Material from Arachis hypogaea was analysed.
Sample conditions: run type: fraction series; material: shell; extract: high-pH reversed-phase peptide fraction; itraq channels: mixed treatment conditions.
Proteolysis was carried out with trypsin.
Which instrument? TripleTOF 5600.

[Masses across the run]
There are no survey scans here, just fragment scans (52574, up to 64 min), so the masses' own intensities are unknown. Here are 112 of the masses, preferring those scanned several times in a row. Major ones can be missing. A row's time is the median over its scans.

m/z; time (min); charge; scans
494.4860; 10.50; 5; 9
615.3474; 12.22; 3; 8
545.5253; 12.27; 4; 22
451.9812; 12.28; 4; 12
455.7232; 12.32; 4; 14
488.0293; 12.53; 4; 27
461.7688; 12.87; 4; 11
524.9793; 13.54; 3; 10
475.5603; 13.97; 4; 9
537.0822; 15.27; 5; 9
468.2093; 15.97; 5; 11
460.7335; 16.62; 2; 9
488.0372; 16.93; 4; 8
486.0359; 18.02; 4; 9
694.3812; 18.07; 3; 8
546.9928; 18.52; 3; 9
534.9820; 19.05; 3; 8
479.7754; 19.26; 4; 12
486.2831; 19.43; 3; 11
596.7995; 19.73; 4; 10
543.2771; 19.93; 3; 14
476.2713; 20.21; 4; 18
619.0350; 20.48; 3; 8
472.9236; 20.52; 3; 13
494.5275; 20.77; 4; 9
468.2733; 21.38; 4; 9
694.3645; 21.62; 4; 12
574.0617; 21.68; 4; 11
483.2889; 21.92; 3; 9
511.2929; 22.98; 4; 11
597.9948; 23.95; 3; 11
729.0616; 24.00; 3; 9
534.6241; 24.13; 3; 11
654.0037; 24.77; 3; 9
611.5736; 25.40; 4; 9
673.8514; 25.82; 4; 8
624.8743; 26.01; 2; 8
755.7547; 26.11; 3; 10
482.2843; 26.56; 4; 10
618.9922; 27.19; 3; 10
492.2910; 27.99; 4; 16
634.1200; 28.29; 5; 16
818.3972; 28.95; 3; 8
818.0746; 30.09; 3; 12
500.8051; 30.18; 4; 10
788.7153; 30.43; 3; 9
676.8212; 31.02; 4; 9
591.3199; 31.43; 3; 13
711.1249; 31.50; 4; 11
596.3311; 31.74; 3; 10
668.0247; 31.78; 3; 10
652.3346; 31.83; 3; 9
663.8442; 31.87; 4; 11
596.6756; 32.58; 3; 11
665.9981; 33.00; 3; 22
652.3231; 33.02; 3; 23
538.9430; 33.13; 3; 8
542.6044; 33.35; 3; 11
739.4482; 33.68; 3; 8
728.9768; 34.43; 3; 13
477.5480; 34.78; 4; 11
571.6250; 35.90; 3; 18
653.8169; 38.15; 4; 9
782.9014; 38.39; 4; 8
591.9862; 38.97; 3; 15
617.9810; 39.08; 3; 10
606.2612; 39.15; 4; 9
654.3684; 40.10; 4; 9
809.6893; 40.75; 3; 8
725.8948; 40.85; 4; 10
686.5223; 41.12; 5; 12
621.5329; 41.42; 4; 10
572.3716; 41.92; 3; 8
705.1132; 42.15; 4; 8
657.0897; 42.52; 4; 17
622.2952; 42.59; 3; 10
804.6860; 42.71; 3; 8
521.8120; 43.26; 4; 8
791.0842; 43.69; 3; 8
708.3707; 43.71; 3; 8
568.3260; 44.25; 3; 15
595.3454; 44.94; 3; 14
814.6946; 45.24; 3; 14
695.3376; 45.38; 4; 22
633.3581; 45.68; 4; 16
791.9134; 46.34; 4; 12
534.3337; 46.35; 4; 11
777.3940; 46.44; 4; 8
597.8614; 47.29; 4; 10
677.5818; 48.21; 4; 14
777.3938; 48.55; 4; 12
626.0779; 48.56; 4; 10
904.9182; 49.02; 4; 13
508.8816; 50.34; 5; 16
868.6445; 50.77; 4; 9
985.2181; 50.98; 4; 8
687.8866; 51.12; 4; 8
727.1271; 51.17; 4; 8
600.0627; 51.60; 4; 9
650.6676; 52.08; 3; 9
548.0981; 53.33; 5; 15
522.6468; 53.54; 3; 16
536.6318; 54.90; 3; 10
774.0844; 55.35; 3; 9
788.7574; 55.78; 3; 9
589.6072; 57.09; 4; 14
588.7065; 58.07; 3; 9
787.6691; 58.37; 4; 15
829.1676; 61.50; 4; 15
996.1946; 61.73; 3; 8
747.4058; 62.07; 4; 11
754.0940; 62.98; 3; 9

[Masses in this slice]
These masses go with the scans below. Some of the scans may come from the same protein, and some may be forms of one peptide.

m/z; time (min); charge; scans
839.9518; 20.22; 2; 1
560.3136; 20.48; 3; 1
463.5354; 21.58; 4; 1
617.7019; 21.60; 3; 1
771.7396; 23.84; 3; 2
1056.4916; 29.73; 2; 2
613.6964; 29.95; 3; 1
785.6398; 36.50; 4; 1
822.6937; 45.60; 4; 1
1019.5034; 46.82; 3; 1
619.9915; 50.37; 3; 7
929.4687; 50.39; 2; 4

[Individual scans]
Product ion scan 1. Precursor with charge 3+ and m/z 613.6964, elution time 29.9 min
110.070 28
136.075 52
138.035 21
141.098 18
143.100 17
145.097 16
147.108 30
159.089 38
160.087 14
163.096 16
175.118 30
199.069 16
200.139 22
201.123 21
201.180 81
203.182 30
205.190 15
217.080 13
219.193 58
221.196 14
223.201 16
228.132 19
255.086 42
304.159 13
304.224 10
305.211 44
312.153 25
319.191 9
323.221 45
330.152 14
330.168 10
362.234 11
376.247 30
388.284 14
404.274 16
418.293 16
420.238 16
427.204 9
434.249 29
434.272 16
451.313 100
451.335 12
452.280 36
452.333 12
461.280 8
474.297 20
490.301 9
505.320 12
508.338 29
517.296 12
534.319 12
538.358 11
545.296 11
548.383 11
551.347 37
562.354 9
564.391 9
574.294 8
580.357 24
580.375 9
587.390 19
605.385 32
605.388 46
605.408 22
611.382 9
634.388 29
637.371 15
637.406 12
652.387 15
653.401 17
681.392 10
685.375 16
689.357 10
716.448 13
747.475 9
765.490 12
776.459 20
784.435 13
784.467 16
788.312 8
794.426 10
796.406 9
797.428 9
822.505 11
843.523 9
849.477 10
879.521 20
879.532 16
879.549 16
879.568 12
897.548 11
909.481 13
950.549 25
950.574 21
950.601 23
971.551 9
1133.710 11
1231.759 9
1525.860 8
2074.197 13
Call: [iTRAQ8plex]-FVTLGGALGNPGK[iTRAQ8plex]
Confidence: 99%
Marked peaks:
  451.313 y1
  605.388 y3
  305.211 intact tag
  551.347 b2
  452.280 b1
  634.388 b3-H2O
  508.338 y2
  950.549 b7
  879.521 b6
  776.459 y5
  652.387 b3
  765.490 b4
  822.505 b5
  747.475 b4-H2O

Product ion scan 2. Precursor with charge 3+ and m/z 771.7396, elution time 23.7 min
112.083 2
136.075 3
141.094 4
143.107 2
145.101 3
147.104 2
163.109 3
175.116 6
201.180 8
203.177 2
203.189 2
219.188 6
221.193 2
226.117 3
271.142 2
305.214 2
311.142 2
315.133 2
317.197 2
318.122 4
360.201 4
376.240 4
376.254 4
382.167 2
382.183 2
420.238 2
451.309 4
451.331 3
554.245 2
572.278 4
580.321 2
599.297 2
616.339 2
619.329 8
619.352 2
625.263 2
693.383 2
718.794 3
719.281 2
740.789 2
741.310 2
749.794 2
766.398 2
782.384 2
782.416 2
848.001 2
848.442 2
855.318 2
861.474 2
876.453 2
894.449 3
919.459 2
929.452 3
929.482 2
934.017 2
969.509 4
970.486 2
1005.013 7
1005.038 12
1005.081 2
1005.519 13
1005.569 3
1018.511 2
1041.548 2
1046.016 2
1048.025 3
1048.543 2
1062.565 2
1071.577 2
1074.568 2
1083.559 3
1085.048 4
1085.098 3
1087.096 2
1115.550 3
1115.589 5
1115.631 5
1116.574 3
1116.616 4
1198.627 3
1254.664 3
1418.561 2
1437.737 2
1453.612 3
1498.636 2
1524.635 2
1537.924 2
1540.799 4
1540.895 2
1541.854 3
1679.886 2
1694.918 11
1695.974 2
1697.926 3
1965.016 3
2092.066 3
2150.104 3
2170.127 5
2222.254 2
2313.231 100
Call: [iTRAQ8plex]-AGADYFIRPVTTTPAIC[Carbamidomethyl]R
Confidence: 90%
Marked peaks:
  2313.231 p
  1694.918 y14
  619.329 b4
  175.116 y1
  1115.589 y10
  376.254 b1
  318.122 y2-NH3
  969.509 y17++
  136.075 immonium Y
  1697.926 b13
  1254.664 y11-NH3
  782.384 b5
  599.297 y5-NH3
  305.214 intact tag
  919.459 y8
  929.482 b6
  1679.886 b13-H2O

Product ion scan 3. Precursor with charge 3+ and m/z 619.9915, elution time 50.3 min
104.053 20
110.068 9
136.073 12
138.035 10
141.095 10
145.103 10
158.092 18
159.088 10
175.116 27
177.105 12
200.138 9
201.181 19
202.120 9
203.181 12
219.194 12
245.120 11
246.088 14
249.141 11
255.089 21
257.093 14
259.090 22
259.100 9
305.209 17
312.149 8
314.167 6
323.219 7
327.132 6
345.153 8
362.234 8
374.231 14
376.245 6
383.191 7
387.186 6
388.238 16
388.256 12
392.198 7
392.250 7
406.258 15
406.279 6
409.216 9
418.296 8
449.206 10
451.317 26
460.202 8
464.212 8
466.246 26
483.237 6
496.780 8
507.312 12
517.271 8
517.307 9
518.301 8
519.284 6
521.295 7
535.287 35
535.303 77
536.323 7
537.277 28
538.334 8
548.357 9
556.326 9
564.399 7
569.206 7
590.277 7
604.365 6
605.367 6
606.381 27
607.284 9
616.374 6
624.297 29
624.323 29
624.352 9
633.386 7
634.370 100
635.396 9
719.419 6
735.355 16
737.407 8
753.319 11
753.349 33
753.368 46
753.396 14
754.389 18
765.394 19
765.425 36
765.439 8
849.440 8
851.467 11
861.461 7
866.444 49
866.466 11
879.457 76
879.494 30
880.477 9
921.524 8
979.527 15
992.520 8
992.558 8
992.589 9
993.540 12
Call: [iTRAQ8plex]-TEVMNLLESAGFSR
Confidence: 99%
Marked peaks:
  634.370 b3
  535.303 b2
  879.457 b5
  866.444 y8
  765.425 b4
  753.349 y7
  537.277 y5
  606.381 a3
  175.116 y1
  466.246 y4
  104.053 immonium M
  158.092 y1-NH3
  735.355 y7-H2O
  406.258 b1
  979.527 y9
  246.088 internal MN
  507.312 a2
  245.120 y2-NH3
  449.206 y4-NH3
  607.284 y6-NH3
  409.216 y3
  992.520 b6
  392.198 y3-NH3
  861.461 b5-H2O

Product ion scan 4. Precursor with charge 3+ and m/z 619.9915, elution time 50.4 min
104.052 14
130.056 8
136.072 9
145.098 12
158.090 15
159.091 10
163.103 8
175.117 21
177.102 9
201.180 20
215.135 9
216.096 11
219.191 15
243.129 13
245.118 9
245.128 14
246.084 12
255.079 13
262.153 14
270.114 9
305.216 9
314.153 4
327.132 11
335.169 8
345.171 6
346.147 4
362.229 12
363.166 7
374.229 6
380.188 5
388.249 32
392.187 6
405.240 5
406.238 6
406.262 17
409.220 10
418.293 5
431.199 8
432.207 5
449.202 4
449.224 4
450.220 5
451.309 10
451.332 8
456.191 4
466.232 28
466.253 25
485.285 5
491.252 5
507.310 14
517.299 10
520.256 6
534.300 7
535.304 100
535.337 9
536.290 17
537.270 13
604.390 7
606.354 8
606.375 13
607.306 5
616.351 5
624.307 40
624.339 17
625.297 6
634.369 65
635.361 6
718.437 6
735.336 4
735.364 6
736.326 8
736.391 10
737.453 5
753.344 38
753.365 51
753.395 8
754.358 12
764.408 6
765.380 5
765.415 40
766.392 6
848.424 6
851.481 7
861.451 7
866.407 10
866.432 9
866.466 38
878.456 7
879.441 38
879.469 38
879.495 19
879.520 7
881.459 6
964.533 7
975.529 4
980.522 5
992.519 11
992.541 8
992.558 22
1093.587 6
Same precursor as scan 3 and at about the same time. Shared peaks include that scan's b4, b5, b6, y1, y3, y5, y7 and y8.
Call: [iTRAQ8plex]-TEVMNLLESAGFSR
Confidence: 99%
Marked peaks:
  535.304 b2
  634.369 b3
  624.307 y6
  765.415 b4
  753.344 y7
  879.441 b5
  466.232 y4
  175.117 y1
  406.262 b1
  158.090 y1-NH3
  245.128 y2-NH3
  104.052 immonium M
  262.153 y2
  507.310 a2
  606.375 a3
  537.270 y5
  216.096 internal SAG
  517.299 b2-H2O
  409.220 y3
  866.432 y8
  736.326 y7-NH3
  992.541 b6
  363.166 internal SAGF
  861.451 b5-H2O
  964.533 a6
  848.424 y8-H2O
  520.256 y5-NH3
  392.187 y3-NH3
  616.351 b3-H2O
  735.336 y7-H2O
  975.529 b6-NH3

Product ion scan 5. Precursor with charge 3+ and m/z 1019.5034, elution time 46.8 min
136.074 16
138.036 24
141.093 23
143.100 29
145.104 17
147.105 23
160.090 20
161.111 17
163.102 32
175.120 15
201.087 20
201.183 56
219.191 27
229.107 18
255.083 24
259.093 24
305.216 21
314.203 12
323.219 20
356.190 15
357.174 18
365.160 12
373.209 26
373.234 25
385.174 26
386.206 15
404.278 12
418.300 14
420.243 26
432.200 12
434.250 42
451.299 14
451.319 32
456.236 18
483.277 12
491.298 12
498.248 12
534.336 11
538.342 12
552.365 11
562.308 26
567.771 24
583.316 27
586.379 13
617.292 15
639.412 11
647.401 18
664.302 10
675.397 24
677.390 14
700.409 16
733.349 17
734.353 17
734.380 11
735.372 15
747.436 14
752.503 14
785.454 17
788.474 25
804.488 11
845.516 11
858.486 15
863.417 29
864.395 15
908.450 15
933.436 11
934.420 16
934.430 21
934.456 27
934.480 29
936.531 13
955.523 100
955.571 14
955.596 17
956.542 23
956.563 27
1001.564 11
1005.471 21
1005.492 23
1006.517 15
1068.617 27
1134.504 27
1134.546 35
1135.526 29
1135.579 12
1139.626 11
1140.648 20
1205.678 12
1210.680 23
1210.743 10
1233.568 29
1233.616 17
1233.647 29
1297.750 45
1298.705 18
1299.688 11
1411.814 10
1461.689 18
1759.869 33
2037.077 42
Call: [iTRAQ8plex]-EGNEEAAEVVEANLSAALPSAEVVPTR
Confidence: 99%
Marked peaks:
  955.523 y9
  434.250 b1
  1759.869 b14
  1233.568 b9
  863.417 b5
  1134.504 b8
  1068.617 y10
  373.209 y3
  1210.680 y12
  934.430 b6
  1005.471 b7
  1461.689 b11
  734.353 b4
  700.409 y6
  175.120 y1
  356.190 y3-NH3
  1139.626 y11

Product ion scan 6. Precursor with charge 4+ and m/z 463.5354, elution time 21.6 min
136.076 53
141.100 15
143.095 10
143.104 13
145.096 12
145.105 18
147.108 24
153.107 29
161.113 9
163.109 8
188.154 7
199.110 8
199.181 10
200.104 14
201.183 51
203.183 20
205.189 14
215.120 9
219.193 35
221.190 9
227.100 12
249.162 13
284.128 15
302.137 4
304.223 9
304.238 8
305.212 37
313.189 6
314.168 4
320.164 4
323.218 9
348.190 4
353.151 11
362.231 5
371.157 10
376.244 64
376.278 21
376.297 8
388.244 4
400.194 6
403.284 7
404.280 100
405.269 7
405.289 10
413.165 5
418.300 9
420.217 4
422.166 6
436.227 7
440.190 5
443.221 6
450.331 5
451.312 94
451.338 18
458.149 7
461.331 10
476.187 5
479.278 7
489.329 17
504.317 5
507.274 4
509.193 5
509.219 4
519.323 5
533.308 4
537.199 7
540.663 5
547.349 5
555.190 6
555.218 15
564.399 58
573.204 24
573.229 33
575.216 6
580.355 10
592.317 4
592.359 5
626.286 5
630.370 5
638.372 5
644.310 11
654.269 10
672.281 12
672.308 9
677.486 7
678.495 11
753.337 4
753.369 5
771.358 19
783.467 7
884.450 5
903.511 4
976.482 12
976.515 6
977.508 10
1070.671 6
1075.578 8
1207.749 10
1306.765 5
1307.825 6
Call: [iTRAQ8plex]-VPEGSSDVVLLK[iTRAQ8plex]
Confidence: 99%
Marked peaks:
  404.280 b1
  451.312 y1
  564.399 y2
  305.212 intact tag
  376.278 a1
  976.482 b7
  371.157 internal PEGS
  1075.578 b8
  677.486 y3
  630.370 b3
  314.168 internal DVV

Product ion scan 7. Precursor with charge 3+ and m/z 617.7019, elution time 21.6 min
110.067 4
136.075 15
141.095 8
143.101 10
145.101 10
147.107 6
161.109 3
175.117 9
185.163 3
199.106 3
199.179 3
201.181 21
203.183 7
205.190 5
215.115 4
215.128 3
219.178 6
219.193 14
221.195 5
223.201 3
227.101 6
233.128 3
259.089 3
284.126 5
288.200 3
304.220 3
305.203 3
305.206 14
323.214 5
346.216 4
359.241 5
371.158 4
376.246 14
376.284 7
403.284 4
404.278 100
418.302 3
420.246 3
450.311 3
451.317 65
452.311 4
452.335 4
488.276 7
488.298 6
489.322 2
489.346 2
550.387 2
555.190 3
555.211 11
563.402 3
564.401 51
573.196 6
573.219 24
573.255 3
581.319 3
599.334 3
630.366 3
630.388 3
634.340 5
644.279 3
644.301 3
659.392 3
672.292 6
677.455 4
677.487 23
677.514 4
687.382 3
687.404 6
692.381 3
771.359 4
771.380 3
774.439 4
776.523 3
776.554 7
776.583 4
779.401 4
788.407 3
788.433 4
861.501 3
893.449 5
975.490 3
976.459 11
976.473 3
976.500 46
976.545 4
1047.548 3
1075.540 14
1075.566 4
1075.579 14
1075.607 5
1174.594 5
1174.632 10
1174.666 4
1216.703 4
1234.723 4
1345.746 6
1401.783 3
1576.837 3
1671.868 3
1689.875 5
The same neutral mass as scan 6, at another charge and at about the same time. Shared peaks include scan 6's b1, b3, b7, b8, y1, y2 and y3.
Call: [iTRAQ8plex]-VPEGSSDVVLLK[iTRAQ8plex]
Confidence: 99%
Marked peaks:
  404.278 b1
  451.317 y1
  564.401 y2
  976.500 b7
  573.219 internal PEGSSD
  677.487 y3
  1174.632 b9
  376.284 a1
  776.554 y4
  687.404 b4
  227.101 internal PE
  284.126 internal PEG
  1075.566 b8
  371.158 internal PEGS
  774.439 b5
  199.106 internal PE-CO
  630.366 b3
Probably mixed in: [iTRAQ8plex]-AISNALRGEETENYQEAIR/4 at m/z 617.82, with y1 175.117, y3 359.241, y6 779.401, y7 893.449, b9 1216.703, b10 1345.746, b13 1689.875

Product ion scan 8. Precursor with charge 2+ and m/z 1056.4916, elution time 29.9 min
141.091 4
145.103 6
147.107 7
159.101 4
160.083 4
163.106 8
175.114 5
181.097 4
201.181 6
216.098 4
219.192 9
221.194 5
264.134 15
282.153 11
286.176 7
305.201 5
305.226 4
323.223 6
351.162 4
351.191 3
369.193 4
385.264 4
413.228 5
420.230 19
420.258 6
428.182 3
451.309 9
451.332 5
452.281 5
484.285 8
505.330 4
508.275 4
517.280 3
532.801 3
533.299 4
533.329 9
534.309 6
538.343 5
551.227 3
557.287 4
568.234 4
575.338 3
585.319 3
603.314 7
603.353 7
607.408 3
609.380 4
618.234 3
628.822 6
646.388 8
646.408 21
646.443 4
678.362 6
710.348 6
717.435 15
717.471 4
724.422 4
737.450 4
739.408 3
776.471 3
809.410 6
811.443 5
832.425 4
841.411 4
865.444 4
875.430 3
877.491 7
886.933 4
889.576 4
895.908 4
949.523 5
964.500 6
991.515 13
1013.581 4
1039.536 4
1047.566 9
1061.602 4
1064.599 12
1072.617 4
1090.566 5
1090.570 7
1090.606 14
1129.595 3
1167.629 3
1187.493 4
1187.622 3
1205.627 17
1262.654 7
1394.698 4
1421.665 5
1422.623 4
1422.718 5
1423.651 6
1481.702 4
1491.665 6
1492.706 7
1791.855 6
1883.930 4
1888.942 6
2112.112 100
Call: [iTRAQ8plex]-DILAC[Carbamidomethyl]NVDGC[Carbamidomethyl]SPTTLAT
Confidence: 99%
Marked peaks:
  646.408 b3
  1205.627 b8
  717.435 b4
  991.515 b6
  533.329 b2
  1492.706 b11-NH3
  1262.654 b9
  877.491 b5
  1090.570 b7
  286.176 y3-H2O
  1791.855 b14-NH3
  1491.665 b11-H2O
  505.330 a2
  585.319 y6-H2O
  1187.622 b8-H2O

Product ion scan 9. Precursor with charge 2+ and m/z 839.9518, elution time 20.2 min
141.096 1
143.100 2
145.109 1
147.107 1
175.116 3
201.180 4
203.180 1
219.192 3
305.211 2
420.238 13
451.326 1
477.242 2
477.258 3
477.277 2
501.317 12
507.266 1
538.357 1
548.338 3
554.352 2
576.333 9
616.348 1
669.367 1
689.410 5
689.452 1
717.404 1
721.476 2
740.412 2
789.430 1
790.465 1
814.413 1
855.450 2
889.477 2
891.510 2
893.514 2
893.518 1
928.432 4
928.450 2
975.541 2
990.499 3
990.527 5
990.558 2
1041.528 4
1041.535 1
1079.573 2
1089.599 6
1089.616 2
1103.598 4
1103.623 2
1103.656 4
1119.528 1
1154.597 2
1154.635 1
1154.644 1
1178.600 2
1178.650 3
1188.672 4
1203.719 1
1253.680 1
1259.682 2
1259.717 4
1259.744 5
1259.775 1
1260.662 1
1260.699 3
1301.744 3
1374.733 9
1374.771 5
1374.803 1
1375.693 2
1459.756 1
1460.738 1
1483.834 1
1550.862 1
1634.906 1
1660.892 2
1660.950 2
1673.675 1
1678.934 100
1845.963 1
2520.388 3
Call: [iTRAQ8plex]-DGVITTATDLNVR
Confidence: 99%
Marked peaks:
  1678.934 p
  420.238 b1
  501.317 y4
  576.333 b3
  990.527 y9
  689.410 b4
  1103.598 y10
  477.258 b2
  175.116 y1
  548.338 a3
  889.477 y8
  1178.600 b9
  1259.682 y12
  305.211 intact tag
  891.510 b6
  790.465 b5
  616.348 y5

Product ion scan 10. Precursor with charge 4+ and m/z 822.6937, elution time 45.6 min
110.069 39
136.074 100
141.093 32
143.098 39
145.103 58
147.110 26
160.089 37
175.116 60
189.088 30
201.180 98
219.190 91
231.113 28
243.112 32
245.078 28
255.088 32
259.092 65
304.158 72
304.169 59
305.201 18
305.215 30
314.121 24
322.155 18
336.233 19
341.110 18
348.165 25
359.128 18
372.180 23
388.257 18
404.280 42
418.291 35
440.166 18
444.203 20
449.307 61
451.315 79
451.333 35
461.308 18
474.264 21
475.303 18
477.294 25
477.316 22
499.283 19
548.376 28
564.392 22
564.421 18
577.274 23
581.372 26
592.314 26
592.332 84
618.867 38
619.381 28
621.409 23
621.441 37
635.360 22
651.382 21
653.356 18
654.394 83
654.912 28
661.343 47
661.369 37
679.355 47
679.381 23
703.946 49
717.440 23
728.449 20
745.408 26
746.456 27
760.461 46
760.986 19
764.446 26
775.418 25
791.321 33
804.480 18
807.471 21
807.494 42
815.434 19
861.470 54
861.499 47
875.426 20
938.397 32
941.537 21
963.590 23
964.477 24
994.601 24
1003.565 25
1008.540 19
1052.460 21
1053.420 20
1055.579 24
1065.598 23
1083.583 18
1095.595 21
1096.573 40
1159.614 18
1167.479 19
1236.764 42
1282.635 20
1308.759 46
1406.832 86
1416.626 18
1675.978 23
Call: [iTRAQ8plex]-K[iTRAQ8plex]QELEAVISSADDDTLGVDAGLK[iTRAQ8plex] selected as M+1
Confidence: 80%
Marked peaks:
  1406.832 b7
  654.394 b6++
  451.315 y1
  760.461 b8++
  807.494 y5
  1236.764 b5
  618.867 b5++
  1055.579 b14++
  994.601 b3
  1675.978 b10-H2O
  963.590 y7
  621.409 y3
  564.392 y2
  875.426 y15-H2O++

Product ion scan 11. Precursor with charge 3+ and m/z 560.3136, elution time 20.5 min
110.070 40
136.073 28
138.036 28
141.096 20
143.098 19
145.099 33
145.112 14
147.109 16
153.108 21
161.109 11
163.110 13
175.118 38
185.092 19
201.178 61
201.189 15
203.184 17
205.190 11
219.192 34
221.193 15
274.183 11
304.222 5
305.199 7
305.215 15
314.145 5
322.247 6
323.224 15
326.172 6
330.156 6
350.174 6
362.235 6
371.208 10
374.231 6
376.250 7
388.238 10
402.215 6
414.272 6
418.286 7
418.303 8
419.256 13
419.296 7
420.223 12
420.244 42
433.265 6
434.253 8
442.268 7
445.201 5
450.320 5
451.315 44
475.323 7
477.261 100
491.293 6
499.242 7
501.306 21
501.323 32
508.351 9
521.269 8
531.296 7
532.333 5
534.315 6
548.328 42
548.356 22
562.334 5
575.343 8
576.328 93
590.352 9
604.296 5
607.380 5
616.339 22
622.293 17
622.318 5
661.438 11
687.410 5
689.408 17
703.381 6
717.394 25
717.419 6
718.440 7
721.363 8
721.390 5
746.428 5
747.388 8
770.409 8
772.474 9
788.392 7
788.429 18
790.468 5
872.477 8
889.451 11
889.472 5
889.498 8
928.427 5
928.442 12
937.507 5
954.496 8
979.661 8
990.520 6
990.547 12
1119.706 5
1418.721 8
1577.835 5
The same neutral mass as scan 9, at another charge and at about the same time. Recurring here: that scan's b3, b4, b5, y1, y4, y5, y8 and y9.
Call: [iTRAQ8plex]-DGVITTATDLNVR
Confidence: 99%
Marked peaks:
  477.261 b2
  576.328 b3
  548.328 a3
  420.244 b1
  175.118 y1
  717.394 y6
  616.339 y5
  501.306 y4
  788.429 y7
  689.408 b4
  274.183 y2
  371.208 y3-NH3
  770.409 y7-H2O
  990.520 y9
  790.468 b5
  889.472 y8

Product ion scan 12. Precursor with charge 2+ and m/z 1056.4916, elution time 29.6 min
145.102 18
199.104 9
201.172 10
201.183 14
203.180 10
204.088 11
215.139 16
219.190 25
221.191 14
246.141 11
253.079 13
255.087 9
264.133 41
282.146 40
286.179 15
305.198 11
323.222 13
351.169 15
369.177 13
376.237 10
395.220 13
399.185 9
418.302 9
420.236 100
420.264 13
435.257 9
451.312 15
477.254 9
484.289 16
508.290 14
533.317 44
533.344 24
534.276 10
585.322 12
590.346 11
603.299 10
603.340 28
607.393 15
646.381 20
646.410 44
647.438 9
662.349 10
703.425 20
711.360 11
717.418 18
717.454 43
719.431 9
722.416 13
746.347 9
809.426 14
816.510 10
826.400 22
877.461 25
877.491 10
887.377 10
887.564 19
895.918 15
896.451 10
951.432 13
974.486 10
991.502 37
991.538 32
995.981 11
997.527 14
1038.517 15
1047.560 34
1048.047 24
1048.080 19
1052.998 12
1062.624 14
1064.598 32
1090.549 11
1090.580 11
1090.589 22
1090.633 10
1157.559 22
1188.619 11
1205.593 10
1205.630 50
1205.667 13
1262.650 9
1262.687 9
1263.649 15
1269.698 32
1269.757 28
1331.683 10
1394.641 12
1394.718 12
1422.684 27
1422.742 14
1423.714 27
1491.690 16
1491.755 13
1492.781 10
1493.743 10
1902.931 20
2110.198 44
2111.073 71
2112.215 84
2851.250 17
The same precursor as scan 8 and at about the same time. Recurring here: that scan's b2, b3, b6, b7, b8 and b9.
Call: [iTRAQ8plex]-DILAC[Carbamidomethyl]NVDGC[Carbamidomethyl]SPTTLAT
Confidence: 98%
Marked peaks:
  420.236 b1
  1205.630 b8
  646.410 b3
  533.317 b2
  717.454 b4
  991.502 b6
  603.340 y6
  1422.684 b10
  877.461 b5
  1090.589 b7
  1491.690 b11-H2O
  286.179 y3-H2O
  585.322 y6-H2O
  974.486 b6-NH3
  1262.650 b9

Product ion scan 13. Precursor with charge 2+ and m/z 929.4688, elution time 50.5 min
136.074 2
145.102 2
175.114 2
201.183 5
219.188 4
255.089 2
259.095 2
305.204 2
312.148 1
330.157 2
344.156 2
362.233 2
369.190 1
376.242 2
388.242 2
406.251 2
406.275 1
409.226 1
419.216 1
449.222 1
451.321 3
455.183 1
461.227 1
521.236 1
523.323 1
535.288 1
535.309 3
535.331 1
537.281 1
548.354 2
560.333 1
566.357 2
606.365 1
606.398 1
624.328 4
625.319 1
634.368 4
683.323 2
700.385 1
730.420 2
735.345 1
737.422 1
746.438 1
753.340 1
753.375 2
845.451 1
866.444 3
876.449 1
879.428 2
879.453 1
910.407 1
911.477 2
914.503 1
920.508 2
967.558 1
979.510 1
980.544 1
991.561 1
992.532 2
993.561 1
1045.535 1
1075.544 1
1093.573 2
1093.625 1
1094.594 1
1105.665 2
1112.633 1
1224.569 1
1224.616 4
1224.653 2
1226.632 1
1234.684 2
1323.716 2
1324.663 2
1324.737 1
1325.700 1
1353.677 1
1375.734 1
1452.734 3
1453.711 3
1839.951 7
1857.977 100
Same neutral mass as scan 3, at another charge and at about the same time. The peaks in common include that scan's b3, b5, b6, y3, y5, y7, y8 and y9.
Call: [iTRAQ8plex]-TEVMNLLESAGFSR
Confidence: 90%
Marked peaks:
  1857.977 p
  624.328 y6
  1224.616 y11
  634.368 b3
  866.444 y8
  535.309 b2
  1452.734 y13
  992.532 b6
  920.508 p-H2O++
  1234.684 b8
  1093.573 y10
  879.453 b5
  606.365 a3
  753.340 y7
  979.510 y9
  1375.734 b10-NH3
  449.222 y4-NH3
  409.226 y3
  537.281 y5
  735.345 y7-H2O
  1075.544 y10-H2O

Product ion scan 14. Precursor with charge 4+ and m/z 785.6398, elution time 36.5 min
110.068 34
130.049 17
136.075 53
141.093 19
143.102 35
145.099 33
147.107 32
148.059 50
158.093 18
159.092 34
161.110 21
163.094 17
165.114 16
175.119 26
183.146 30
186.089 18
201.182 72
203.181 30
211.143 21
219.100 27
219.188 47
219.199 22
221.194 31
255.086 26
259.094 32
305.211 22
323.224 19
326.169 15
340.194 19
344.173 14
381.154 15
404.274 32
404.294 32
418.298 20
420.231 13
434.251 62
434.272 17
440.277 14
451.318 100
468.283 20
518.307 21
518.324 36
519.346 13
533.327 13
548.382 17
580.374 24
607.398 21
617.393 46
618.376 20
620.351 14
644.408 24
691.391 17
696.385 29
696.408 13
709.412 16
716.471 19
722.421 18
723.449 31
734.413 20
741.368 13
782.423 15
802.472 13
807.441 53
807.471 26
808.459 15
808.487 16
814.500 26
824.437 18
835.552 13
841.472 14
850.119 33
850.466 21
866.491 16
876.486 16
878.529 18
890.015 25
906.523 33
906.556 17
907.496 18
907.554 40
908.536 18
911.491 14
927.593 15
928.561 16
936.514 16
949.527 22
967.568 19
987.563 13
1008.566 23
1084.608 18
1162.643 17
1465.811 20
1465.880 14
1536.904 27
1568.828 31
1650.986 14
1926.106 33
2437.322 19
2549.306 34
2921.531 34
Call: [iTRAQ8plex]-VNVVSK[iTRAQ8plex]DDALEFIEHDQMQNAE
Confidence: 99%
Marked peaks:
  807.441 b16+++
  148.059 y1
  617.393 b3
  518.324 b2
  2921.531 b20
  1926.106 b12
  850.119 b17+++
  404.274 b1
  1536.904 b9
  219.100 y2
  890.015 b11++
  716.471 b4
  1084.608 b14++
  130.049 y1-H2O
  1465.880 b8

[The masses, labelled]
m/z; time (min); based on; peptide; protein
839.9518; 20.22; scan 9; [iTRAQ8plex]-DGVITTATDLNVR; Miraculin (A0A444YYM6)
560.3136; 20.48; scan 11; [iTRAQ8plex]-DGVITTATDLNVR; Miraculin (A0A444YYM6)
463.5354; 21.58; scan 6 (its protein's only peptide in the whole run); [iTRAQ8plex]-VPEGSSDVVLLK[iTRAQ8plex]; Enoyl reductase (ER) domain-containing protein (A0A445EIY9) (rests on one peptide)
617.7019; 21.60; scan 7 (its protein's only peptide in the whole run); [iTRAQ8plex]-VPEGSSDVVLLK[iTRAQ8plex]; Enoyl reductase (ER) domain-containing protein (A0A445EIY9) (rests on one peptide)
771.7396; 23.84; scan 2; [iTRAQ8plex]-AGADYFIRPVTTTPAIC[Carbamidomethyl]R; Miraculin (A0A444YYM6)
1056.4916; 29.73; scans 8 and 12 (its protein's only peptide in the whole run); [iTRAQ8plex]-DILAC[Carbamidomethyl]NVDGC[Carbamidomethyl]SPTTLAT; Purple acid phosphatase (A0A444ZV18) (rests on one peptide)
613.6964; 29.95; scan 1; [iTRAQ8plex]-FVTLGGALGNPGK[iTRAQ8plex]; Miraculin (A0A444YYM6)
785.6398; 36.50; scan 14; [iTRAQ8plex]-VNVVSK[iTRAQ8plex]DDALEFIEHDQMQNAE; SMC hinge domain-containing protein (A0A445C4G7)
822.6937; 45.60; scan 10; [iTRAQ8plex]-K[iTRAQ8plex]QELEAVISSADDDTLGVDAGLK[iTRAQ8plex] selected as M+1 (uncertain); SMC hinge domain-containing protein (A0A445C4G7), if the peptide is right
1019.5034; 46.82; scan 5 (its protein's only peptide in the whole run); [iTRAQ8plex]-EGNEEAAEVVEANLSAALPSAEVVPTR; Uncharacterized protein (A0A445DVE9) (rests on one peptide)
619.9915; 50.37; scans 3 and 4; [iTRAQ8plex]-TEVMNLLESAGFSR; SMC hinge domain-containing protein (A0A445C4G7)
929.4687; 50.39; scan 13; [iTRAQ8plex]-TEVMNLLESAGFSR; SMC hinge domain-containing protein (A0A445C4G7)

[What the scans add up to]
- Scans 1, 2, 9 and 11: 3 peptides of Miraculin (Ahy_B05g074359, A0A444YYM6). These scans cover residues 45-62, 105-117 and 718-730 of its 791 residues.
- Scans 3, 4, 13 and 14: 2 peptides of SMC hinge domain-containing protein (Ahy_A07g031603, A0A445C4G7). These scans cover residues 119-132 and 2158-2179 of its 2179 residues. Scan 10 may belong here too.